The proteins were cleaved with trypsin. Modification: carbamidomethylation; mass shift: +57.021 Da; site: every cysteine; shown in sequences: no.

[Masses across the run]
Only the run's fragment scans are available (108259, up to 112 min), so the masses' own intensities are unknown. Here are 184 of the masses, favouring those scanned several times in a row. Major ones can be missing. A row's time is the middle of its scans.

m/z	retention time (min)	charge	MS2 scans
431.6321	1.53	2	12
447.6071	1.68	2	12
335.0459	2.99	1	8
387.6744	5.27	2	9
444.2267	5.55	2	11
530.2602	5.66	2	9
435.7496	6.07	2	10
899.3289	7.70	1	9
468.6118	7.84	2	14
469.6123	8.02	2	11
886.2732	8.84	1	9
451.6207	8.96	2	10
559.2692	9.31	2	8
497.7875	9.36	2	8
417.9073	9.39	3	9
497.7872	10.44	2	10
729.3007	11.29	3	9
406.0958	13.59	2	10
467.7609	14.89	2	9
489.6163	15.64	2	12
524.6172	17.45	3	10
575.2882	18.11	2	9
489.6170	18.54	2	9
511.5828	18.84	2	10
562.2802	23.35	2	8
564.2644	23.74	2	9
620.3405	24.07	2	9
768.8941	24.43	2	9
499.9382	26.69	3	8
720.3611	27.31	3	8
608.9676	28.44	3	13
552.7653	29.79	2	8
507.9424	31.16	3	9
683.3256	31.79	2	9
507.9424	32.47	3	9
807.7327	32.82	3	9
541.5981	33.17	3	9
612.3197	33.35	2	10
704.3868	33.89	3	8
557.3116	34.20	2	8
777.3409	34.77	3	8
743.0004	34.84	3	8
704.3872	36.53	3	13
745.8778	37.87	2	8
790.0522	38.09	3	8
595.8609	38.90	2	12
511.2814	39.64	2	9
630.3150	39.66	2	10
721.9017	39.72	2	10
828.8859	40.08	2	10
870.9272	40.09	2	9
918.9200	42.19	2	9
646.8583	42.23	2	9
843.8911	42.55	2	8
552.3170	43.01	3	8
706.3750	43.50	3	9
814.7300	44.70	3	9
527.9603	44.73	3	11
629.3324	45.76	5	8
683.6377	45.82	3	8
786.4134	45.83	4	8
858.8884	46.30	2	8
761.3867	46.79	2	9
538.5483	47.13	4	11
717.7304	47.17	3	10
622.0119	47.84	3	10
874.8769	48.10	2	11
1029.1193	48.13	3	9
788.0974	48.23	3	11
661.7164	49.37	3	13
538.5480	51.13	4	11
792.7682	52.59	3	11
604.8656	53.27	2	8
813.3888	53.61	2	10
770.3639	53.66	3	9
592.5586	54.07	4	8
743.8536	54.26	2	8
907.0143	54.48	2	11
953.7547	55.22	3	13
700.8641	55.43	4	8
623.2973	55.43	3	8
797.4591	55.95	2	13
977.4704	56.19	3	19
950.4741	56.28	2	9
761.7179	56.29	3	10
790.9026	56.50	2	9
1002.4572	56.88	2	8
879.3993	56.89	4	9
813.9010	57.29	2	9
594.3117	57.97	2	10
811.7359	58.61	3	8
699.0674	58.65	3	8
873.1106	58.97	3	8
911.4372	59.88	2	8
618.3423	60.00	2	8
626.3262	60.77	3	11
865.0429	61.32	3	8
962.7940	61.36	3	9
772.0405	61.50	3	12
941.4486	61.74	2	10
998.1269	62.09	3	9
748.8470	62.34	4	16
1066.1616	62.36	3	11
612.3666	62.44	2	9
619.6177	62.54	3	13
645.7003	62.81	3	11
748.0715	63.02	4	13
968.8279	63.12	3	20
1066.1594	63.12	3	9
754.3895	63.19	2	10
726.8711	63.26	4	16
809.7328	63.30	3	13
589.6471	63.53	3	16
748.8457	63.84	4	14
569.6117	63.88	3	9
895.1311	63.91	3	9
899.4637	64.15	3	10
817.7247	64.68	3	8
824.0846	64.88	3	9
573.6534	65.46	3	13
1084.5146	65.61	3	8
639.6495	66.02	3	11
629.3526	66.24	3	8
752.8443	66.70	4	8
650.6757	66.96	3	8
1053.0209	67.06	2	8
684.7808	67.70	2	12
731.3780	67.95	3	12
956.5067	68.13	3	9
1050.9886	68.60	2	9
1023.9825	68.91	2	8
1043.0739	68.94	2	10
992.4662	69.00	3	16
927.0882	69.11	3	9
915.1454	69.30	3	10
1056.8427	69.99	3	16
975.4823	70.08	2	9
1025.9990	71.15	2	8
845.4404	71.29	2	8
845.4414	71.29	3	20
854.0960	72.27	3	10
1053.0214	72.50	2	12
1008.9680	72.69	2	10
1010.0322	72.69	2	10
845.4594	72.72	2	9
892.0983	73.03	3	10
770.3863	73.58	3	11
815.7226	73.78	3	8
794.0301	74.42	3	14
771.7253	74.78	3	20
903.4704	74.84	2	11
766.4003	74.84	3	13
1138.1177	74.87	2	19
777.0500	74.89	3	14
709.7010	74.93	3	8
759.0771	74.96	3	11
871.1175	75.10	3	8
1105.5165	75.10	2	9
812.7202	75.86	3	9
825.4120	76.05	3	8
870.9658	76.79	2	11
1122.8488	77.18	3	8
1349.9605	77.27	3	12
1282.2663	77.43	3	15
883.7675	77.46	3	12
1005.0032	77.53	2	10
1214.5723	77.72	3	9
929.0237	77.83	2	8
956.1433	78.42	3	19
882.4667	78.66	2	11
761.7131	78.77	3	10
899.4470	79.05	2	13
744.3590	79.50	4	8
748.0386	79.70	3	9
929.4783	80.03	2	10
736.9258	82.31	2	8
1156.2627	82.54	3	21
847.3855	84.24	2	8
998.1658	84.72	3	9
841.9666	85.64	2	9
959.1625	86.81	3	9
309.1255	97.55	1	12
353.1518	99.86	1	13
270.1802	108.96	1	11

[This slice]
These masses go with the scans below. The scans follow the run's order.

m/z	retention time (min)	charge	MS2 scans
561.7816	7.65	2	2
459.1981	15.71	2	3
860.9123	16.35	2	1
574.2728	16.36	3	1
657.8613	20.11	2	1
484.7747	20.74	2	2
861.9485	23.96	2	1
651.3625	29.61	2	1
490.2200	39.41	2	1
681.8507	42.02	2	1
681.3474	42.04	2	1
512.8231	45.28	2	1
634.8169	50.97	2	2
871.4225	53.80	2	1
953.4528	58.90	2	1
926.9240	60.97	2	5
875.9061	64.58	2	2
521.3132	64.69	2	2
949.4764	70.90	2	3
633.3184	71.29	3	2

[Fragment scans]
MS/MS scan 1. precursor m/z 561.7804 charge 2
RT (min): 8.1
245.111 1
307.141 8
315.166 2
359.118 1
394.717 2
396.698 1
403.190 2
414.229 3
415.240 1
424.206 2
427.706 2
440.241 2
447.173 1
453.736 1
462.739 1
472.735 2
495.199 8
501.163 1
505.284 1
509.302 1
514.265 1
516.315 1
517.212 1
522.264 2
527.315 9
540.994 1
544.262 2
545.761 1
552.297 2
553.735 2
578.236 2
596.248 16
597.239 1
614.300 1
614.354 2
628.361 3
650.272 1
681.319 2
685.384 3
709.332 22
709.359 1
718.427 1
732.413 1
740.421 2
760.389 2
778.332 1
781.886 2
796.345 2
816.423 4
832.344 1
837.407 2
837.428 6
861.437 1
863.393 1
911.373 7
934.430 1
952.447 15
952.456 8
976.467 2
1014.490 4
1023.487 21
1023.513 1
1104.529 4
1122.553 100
Ions assigned: p (1122.553) | y6 (709.332) | y9 (1023.487) | y5 (596.248) | b5 (527.315) | y2 (307.141) | y4 (495.199) | y8 (952.456) | y7 (837.428) | b8 (816.423) | b6 (628.361) | b4 (414.229) | b7 (685.384) | y5-H2O (578.236) | int(ADK) (315.166) | y8-H2O (934.430) | b5-H2O (509.302)
Proposed peptide: VADKLTGMCK, secure

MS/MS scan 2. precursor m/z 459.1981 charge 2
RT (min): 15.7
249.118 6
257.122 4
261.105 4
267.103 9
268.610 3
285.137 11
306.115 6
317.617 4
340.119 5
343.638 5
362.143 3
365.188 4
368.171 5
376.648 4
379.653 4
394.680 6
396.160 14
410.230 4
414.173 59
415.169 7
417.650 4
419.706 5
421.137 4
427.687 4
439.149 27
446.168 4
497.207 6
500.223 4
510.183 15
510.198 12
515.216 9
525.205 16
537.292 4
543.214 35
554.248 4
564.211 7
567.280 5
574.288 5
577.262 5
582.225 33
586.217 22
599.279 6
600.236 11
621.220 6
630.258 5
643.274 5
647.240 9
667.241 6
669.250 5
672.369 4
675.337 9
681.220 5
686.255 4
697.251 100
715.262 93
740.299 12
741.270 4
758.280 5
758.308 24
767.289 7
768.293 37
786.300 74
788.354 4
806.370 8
Ions assigned: b6-H2O (697.251) | b6 (715.262) | b7 (786.300) | b3 (414.173) | b7-H2O (768.293) | b4 (543.214) | b5-H2O (582.225) | a7 (758.308) | b4-H2O (525.205) | b3-H2O (396.160) | b5 (600.236) | a2 (249.118) | y7++ (394.680) | y7 (788.354)
Proposed peptide: EFHEGDAI, secure

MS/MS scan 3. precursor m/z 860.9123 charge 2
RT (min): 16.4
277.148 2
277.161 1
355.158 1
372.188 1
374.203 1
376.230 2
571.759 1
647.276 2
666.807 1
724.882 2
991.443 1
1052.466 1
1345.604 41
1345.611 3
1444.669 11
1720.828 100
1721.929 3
Ions assigned: p (1720.828) | y12 (1444.669) | y11 (1345.611) | b3 (376.230) | y8 (991.443)
Proposed peptide: YLVPQECGNKEEVR, uncertain

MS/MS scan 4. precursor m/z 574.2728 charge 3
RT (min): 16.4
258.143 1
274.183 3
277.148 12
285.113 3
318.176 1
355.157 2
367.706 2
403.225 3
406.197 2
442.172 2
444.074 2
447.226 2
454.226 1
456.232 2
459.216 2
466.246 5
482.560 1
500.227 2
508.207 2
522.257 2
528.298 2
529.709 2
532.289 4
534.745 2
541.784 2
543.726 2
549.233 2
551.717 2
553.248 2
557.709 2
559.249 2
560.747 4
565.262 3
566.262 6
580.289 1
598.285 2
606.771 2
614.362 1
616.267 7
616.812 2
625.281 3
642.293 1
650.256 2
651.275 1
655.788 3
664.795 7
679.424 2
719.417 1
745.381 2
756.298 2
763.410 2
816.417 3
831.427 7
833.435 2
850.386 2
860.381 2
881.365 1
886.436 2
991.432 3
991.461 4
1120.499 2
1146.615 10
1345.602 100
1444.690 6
Ions assigned: y11 (1345.602) | b2 (277.148) | y7 (831.427) | y11-NH3++ (664.795) | y10-NH3++ (616.267) | y12 (1444.690) | y8 (991.461) | y9++ (560.747) | y2 (274.183) | y3 (403.225) | int(PQE) (355.157) | y9 (1120.499) | int(VPQE) (454.226) | int(KE) (258.143)
Proposed peptide: YLVPQECGNKEEVR, secure

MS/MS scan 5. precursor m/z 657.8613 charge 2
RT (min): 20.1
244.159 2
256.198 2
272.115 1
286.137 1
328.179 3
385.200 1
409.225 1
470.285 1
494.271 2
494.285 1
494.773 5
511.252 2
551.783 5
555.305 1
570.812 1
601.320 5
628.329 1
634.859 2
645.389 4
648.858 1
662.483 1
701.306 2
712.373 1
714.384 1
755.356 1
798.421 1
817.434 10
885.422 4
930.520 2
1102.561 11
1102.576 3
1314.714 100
Ions assigned: p (1314.714) | y8 (817.434) | y11++ (551.783) | y12++ (601.320) | y6 (645.389) | b3 (328.179) | y11 (1102.576) | y10++ (494.271) | y9 (930.520) | b4 (385.200) | p-H2O++ (648.858) | b8 (798.421) | b6 (555.305) | y8++ (409.225)
Proposed peptide: IVDGLGDKDAIAK, secure

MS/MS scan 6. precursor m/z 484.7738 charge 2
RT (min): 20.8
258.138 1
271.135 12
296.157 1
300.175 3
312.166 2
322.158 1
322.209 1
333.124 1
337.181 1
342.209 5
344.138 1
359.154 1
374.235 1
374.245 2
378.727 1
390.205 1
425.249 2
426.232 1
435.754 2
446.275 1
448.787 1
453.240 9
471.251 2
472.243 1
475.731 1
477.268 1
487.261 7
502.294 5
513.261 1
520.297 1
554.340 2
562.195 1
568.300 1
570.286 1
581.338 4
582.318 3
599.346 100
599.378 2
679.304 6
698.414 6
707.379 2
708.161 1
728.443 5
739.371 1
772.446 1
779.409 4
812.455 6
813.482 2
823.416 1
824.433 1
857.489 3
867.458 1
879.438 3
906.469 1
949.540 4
Ions assigned: y6 (599.346) | b3 (271.135) | int(PGANL) (453.240) | y8 (812.455) | y7 (698.414) | y5 (502.294) | y6++ (300.175) | y6-NH3 (582.318) | y3 (374.235)
Proposed peptide: GVNVPGANLK, secure

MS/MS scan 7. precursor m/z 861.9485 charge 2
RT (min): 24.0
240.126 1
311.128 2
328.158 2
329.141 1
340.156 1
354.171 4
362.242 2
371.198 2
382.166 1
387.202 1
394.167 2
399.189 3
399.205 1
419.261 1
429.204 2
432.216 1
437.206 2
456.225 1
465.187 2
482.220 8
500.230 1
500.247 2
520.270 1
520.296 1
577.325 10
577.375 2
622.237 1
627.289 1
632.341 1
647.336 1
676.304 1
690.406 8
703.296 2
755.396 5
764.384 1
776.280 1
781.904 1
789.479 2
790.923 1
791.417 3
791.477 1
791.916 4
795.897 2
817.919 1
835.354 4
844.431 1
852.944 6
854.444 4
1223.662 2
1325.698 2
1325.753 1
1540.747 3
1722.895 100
Ions assigned: p (1722.895) | y6 (577.325) | y7 (690.406) | p-H2O++ (852.944) | y15++ (755.396) | b9 (835.354) | y8 (789.479) | y12 (1223.662) | y3 (362.242) | b6 (500.247) | b8-NH3 (703.296) | b4 (328.158) | y17-NH3++ (817.919) | y16++ (790.923) | y16-H2O++ (781.904) | b5-NH3 (382.166) | y4 (419.261) | b5 (399.205)
Proposed peptide: AAANATGYDVVLGTGSKK, secure

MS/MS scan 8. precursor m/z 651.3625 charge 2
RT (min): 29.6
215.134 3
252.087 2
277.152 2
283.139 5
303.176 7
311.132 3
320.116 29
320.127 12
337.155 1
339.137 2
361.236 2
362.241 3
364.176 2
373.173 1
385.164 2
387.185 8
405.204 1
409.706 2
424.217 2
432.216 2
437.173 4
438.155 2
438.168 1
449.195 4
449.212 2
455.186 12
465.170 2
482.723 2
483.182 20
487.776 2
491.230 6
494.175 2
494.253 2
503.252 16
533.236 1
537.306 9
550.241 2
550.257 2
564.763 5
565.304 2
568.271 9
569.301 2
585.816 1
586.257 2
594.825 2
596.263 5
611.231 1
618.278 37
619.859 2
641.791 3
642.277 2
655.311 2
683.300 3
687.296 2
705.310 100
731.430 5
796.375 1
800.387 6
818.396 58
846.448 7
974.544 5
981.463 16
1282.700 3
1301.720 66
Ions assigned: p (1301.720) | y10++ (537.306) | y8 (846.448) | y9 (974.544) | y7 (731.430) | b11-H2O++ (569.301) | y11++ (594.825) | y9++ (487.776) | y3 (361.236) | y11-H2O++ (585.816)
Proposed peptide: LDVKDGELATIK, probable

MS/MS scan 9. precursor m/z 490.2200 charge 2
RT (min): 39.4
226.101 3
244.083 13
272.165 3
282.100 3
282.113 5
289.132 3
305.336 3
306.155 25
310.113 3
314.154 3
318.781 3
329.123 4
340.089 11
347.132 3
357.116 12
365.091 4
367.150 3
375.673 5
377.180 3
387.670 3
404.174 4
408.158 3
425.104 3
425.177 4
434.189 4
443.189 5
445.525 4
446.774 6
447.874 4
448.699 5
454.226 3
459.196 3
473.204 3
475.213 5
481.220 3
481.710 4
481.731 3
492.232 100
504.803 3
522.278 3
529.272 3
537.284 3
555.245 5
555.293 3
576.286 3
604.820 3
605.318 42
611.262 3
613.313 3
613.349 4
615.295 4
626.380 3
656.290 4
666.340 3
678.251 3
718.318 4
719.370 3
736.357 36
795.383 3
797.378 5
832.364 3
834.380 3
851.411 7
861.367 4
Ions assigned: y3 (492.232) | y4 (605.318) | y5 (736.357) | y2 (306.155) | b3-H2O (357.116) | y3-NH3 (475.213) | p-NH3++ (481.710) | b5-H2O (656.290) | y2-NH3 (289.132) | p-H2O++ (481.220) | a3 (347.132)
Proposed peptide: ENMLWMR, favoured

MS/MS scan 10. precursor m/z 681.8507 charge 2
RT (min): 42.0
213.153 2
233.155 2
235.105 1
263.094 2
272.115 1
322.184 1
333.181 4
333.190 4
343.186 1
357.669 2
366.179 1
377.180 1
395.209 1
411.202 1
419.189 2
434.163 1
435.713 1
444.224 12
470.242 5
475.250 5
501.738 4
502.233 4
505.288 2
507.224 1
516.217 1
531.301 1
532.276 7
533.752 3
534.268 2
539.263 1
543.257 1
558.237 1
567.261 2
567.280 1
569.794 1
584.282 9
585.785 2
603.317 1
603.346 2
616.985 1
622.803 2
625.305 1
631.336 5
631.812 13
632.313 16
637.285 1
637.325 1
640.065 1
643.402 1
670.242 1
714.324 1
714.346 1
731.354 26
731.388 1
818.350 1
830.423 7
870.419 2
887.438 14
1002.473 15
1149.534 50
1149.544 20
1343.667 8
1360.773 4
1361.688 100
Ions assigned: p (1361.688) | y6 (731.354) | y10 (1149.544) | y11++ isotope (632.313) | y9 (1002.473) | y8 (887.438) | y11++ (631.812) | y8++ (444.224) | y5 (584.282) | y7 (830.423) | b5 (532.276) | b6 (631.336) | y4 (470.242) | b4 (475.250) | y3 (333.190) | y9++ (501.738) | b11-NH3++ (585.785) | y6-NH3++ (357.669) | y8-NH3 (870.419) | y5-NH3 (567.261) | int(FDGV) (419.189) | a6 (603.346) | y11-H2O++ (622.803) | y6-NH3 (714.324) | y6++ (366.179) | y8-NH3++ (435.713)
Proposed peptide: VIFDGVFNHTGR via the M+1 peak, secure

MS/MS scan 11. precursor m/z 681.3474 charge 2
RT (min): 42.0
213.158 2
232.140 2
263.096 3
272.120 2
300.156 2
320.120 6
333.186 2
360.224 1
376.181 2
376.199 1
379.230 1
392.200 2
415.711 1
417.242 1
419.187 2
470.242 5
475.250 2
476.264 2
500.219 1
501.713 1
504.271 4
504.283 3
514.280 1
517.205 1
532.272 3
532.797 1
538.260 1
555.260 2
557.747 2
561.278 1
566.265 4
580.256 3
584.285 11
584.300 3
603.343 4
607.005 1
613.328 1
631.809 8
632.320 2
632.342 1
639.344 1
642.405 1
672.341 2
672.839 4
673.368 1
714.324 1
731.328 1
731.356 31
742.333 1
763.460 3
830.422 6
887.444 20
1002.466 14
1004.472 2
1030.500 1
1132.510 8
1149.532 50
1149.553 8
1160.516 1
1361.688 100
Ions assigned: p (1361.688) | y6 (731.356) | y8 (887.444) | y9 (1002.466) | y5 (584.285) | y10-NH3 (1132.510) | y10 (1149.553) | y11++ (631.809) | y7 (830.422) | int(FDG) (320.120) | y4 (470.242) | p-NH3++ (672.839) | y10-H2O++ (566.265) | b5 (532.272) | b4 (475.250) | p-H2O++ (672.341) | int(DGV) (272.120) | int(FDGV) (419.187) | b2 (213.158) | y2 (232.140) | int(IFD) (376.181) | y3 (333.186) | b3 (360.224) | y7++ (415.711) | b6-H2O (613.328) | int(FNHT) (500.219) | y6-NH3 (714.324)
Proposed peptide: VIFDGVFNHTGR, secure

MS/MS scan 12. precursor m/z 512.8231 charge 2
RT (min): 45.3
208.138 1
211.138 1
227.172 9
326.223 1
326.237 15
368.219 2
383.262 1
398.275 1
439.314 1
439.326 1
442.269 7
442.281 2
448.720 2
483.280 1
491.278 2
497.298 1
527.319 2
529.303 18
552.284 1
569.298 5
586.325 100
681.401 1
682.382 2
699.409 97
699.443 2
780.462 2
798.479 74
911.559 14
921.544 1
Ions assigned: y6 (586.325) | y7 (699.409) | y8 (798.479) | y5 (529.303) | b3 (326.237) | y9 (911.559) | b2 (227.172) | y6-NH3 (569.298) | y8-H2O (780.462) | y4 (442.281) | y7-NH3 (682.382) | y3-NH3 (368.219) | int(LVLG) (383.262) | b4 (439.326) | y7-H2O (681.401)
Proposed peptide: ILVLGSGPIR, secure

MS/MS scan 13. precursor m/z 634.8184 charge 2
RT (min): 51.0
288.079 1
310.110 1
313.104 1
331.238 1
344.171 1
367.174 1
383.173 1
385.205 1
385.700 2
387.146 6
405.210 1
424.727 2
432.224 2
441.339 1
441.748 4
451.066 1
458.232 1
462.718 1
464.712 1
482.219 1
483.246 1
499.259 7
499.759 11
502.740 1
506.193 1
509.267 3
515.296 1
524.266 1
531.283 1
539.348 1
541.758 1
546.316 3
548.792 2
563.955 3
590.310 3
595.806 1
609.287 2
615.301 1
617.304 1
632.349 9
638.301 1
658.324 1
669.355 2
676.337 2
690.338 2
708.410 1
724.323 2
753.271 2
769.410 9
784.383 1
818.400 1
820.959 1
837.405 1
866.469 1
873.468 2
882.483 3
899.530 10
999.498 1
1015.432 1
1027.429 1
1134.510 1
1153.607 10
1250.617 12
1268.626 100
Ions assigned: p (1268.626) | y10 (1153.607) | y6 (769.410) | y5 (632.349) | y8++ (499.259) | b4 (387.146) | y7++ (441.748) | y7 (882.483) | y9++ (548.792) | b7 (724.323) | y6++ (385.205) | b5-H2O (482.219) | b8 (837.405)
Proposed peptide: DGVDLHSLWAR, secure

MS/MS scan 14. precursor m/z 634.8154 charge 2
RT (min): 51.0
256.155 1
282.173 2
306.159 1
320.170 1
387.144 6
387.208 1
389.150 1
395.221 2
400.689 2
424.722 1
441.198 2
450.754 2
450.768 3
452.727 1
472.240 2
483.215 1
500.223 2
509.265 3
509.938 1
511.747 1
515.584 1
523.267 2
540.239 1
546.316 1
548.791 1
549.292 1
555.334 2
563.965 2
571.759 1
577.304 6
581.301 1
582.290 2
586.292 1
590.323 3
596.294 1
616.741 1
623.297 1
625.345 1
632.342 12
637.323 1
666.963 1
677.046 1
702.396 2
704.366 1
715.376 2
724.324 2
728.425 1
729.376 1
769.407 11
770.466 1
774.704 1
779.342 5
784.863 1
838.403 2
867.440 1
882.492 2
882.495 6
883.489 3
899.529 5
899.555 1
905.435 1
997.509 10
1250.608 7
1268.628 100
Same precursor as scan 13 and at about the same time. Shared peaks include that scan's b4, b7, y5, y6, y7 and y9++.
Ions assigned: p (1268.628) | y5 (632.342) | y6 (769.407) | y8 (997.509) | y10++ (577.304) | b4 (387.144) | y7 (882.495) | b5 (500.223) | b7 (724.324) | y9++ isotope (549.292) | y9++ (548.791)
Proposed peptide: DGVDLHSLWAR, secure

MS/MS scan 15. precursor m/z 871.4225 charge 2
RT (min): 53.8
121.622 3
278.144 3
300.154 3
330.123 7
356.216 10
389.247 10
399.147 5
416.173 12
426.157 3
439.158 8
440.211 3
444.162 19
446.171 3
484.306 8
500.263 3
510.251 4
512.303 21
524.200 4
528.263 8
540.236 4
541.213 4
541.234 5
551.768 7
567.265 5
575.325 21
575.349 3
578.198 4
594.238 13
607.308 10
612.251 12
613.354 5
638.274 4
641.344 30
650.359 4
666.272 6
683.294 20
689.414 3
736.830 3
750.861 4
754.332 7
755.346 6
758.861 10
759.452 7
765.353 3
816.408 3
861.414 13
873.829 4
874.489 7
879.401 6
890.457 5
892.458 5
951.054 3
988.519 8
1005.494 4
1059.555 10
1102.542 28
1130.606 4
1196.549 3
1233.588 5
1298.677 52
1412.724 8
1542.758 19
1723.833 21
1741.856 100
Ions assigned: y12 (1298.677) | y12-NH3++ (641.344) | y4 (575.325) | b7 (683.294) | b6 (612.251) | y9 (1059.555) | y3 (389.247) | y13 (1412.724) | y8 (988.519) | y6 (759.452) | y7 (874.489) | b8 (754.332) | b7-NH3 (666.272) | b5 (541.234) | int(PAAAND) (540.236) | b5-NH3 (524.200) | y10 (1130.606) | int(DAL) (300.154) | b4-H2O (426.157)
Proposed peptide: AEENPAAANDALWTLR, secure

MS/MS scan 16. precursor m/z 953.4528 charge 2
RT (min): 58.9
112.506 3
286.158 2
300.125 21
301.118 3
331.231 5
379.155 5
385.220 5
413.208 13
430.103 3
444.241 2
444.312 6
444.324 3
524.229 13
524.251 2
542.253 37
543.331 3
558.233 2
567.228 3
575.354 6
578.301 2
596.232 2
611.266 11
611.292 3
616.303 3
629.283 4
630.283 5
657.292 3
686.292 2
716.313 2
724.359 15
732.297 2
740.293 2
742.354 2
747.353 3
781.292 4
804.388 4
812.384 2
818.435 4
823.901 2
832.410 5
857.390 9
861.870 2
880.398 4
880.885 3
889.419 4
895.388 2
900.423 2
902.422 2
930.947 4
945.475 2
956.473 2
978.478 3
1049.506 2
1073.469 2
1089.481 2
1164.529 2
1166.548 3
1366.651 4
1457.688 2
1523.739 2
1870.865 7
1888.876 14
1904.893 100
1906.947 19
Ions assigned: b13-H2O++ (857.390) | y6 (804.388) | b5-NH3 (657.292) | b7-NH3 (956.473) | y11 (1457.688)
Proposed peptide: ERYPQWLESQEERR, outside chance or NADLQDISAEELFDGIR, outside chance
More than one sequence is compatible with the scan.

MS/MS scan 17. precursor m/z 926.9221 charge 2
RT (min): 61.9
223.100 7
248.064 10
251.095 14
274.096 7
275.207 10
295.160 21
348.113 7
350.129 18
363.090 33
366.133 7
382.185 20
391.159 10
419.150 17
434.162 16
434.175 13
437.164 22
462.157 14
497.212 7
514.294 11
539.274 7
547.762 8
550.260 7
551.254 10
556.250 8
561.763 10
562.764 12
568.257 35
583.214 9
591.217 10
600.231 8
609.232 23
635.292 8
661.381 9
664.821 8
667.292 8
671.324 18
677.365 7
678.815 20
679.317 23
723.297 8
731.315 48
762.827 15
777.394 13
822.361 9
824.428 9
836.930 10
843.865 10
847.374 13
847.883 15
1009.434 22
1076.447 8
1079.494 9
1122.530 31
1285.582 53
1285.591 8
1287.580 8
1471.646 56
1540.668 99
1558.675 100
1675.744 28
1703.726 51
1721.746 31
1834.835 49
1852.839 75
Ions assigned: b14 (1558.675) | b14-H2O (1540.668) | p (1852.839) | b13 (1471.646) | b15-H2O (1703.726) | y6 (731.315) | y5 (568.257) | b3 (363.090) | b15 (1721.746) | b10 (1122.530) | b12++ isotope (679.317) | b5 (609.232) | int(YADS) (437.164) | b9 (1009.434) | y2 (295.160) | b12++ (678.815) | b4 (462.157) | b2 (248.064) | b10++ (561.763) | b5-H2O (591.217) | b11 (1285.591) | y4 (497.212) | y5-H2O (550.260)
Proposed peptide: SCDVFKGNTLYADSYL, secure

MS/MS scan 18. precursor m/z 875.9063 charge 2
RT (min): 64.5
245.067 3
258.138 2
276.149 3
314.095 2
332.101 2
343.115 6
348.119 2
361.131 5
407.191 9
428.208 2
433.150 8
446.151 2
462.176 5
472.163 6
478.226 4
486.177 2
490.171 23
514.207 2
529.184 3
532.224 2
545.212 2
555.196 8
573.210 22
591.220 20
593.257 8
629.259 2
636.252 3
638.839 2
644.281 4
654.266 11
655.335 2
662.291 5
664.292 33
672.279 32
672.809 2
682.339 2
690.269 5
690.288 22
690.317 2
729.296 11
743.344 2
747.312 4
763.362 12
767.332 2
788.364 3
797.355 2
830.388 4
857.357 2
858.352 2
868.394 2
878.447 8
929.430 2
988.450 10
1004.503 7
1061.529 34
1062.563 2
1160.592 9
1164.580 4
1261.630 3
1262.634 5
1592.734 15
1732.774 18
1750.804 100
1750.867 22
Ions assigned: p (1750.804) | y10 (1061.529) | y6 (664.292) | b7-H2O (672.279) | b5 (490.171) | b7 (690.288) | b6-H2O (573.210) | b6 (591.220) | y15 (1592.734) | y7 (763.362) | b8-H2O (729.296) | b10 (988.450) | y11 (1160.592) | y3 (407.191) | int(SDET) (433.150) | y5 (593.257) | y9 (1004.503) | b5-H2O (472.163) | b4 (361.131) | a5 (462.176) | a7 (662.291) | b8 (747.312) | y4 (478.226) | y2 (276.149) | y15-NH3++ (788.364) | y12 (1261.630) | y2-H2O (258.138) | b9-NH3 (858.352) | b9-H2O (857.357)
Proposed peptide: SASDETVGQLVADAMEK, secure

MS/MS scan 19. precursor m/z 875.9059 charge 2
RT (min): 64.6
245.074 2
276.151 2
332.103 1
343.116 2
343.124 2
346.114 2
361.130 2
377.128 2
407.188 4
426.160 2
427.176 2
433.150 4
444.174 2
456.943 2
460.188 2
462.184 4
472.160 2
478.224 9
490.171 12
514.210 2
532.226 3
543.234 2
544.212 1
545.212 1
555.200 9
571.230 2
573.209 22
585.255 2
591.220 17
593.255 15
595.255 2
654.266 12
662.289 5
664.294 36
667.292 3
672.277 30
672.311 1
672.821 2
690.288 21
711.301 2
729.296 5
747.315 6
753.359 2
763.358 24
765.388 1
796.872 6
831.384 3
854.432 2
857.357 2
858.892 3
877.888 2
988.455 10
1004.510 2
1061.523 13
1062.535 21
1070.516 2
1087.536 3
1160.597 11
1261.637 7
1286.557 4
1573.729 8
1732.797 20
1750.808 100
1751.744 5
Same precursor as scan 18 and at about the same time. The peaks in common include scan 18's y4, y5, y6, y7, y9, y10, y11 and y12.
Ions assigned: p (1750.808) | y6 (664.294) | b7-H2O (672.277) | y7 (763.358) | b6-H2O (573.209) | b7 (690.288) | b6 (591.220) | y5 (593.255) | y10 (1061.523) | b5 (490.171) | y11 (1160.597) | b10 (988.455) | y4 (478.224) | y12 (1261.637) | b8 (747.315) | y15++ (796.872) | b8-H2O (729.296) | y3 (407.188) | int(SDET) (433.150) | b11 (1087.536) | b11-NH3 (1070.516) | y2 (276.151) | b4 (361.130) | y14++ (753.359) | int(DE) (245.074) | y9 (1004.510) | b5-H2O (472.160) | b9-H2O (857.357) | b4-H2O (343.124)
Proposed peptide: SASDETVGQLVADAMEK, secure

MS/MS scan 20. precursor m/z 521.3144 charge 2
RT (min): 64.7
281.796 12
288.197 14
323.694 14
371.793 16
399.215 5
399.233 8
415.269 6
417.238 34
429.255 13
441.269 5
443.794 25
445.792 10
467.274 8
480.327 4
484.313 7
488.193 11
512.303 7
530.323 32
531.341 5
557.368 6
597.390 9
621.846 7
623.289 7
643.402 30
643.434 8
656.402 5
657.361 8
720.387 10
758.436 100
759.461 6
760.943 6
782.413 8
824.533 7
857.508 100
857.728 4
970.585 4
Ions assigned: y6 (758.436) | y7 (857.508) | y3 (417.238) | y4 (530.323) | y5 (643.402) | y2 (288.197) | y7++ (429.255) | y3-H2O (399.233) | b5 (512.303) | int(IVDL) (441.269) | b4 (399.215) | y8 (970.585)
Proposed peptide: AIVDLIELR, secure

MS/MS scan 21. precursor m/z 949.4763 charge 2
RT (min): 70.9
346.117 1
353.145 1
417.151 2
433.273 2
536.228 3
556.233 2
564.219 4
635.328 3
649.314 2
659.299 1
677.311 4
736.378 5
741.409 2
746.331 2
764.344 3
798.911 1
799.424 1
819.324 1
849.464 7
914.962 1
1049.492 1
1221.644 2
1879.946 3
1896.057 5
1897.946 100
Ions assigned: p (1897.946) | y8 (849.464) | y7 (736.378) | b6 (677.311) | b5 (564.219) | b7 (764.344) | y6 (635.328) | a6 (649.314) | b7-H2O (746.331) | y13++ (741.409) | y4 (433.273) | y11 (1221.644) | y14++ (798.911) | b6-H2O (659.299) | b9 (1049.492)
Proposed peptide: ATEDFLSWVITSDTGKK, secure

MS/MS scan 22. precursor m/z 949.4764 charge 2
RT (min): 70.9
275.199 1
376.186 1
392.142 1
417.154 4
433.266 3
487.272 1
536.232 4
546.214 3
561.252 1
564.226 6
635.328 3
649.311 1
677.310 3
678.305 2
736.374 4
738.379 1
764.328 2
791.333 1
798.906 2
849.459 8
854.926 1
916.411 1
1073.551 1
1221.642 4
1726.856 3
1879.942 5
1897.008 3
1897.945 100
Same precursor as scan 21 and at about the same time. Shared peaks include that scan's b6, b7, y4, y6, y7, y8, y11 and y14++.
Ions assigned: y8 (849.459) | b5 (564.226) | y11 (1221.642) | y7 (736.374) | a5 (536.232) | b4 (417.154) | y4 (433.266) | y6 (635.328) | b5-H2O (546.214) | b6 (677.310) | y14++ (798.906) | b7 (764.328) | y15-NH3++ (854.926) | a6 (649.311) | int(EDF) (392.142)
Proposed peptide: ATEDFLSWVITSDTGKK, probable

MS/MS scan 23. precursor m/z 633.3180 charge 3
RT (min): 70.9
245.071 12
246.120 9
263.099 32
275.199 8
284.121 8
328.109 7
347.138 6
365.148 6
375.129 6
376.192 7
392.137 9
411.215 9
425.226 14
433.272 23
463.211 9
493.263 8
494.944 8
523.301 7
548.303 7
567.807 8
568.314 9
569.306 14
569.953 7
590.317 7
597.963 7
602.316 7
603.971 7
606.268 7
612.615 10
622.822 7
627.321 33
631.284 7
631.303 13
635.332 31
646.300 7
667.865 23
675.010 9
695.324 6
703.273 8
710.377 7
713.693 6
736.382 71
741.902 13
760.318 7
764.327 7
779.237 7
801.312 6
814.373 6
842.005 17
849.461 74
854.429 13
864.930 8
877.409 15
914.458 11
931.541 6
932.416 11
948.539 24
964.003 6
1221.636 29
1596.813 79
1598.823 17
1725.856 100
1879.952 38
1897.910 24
Same neutral mass as scan 21, in a different charge state and at about the same time. Shared peaks include that scan's y4, y6, y7, y8 and y11.
Ions assigned: y15 (1725.856) | y14 (1596.813) | y8 (849.461) | y7 (736.382) | int(DF) (263.099) | y6 (635.332) | y11 (1221.636) | y4 (433.272) | y12++ (667.865) | y15-H2O++ (854.429) | b8-H2O (932.416) | y10++ isotope (568.314) | y10++ (567.807) | b3-H2O (284.121) | y5 (548.303) | y11-H2O++ (602.316)
Proposed peptide: ATEDFLSWVITSDTGKK, secure

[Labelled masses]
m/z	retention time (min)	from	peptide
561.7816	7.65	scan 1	VADKLTGMCK
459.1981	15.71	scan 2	EFHEGDAI
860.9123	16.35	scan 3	YLVPQECGNKEEVR (uncertain)
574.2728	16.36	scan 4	YLVPQECGNKEEVR
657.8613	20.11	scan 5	IVDGLGDKDAIAK
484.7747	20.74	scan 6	GVNVPGANLK
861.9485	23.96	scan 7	AAANATGYDVVLGTGSKK
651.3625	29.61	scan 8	LDVKDGELATIK
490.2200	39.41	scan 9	ENMLWMR (uncertain)
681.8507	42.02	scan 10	VIFDGVFNHTGR via the M+1 peak
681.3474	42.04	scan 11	VIFDGVFNHTGR
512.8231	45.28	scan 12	ILVLGSGPIR
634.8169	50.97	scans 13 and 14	DGVDLHSLWAR
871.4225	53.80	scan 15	AEENPAAANDALWTLR
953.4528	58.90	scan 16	ERYPQWLESQEERR (only a guess)
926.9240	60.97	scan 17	SCDVFKGNTLYADSYL
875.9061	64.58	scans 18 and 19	SASDETVGQLVADAMEK
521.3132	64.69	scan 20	AIVDLIELR
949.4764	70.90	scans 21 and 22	ATEDFLSWVITSDTGKK
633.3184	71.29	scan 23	ATEDFLSWVITSDTGKK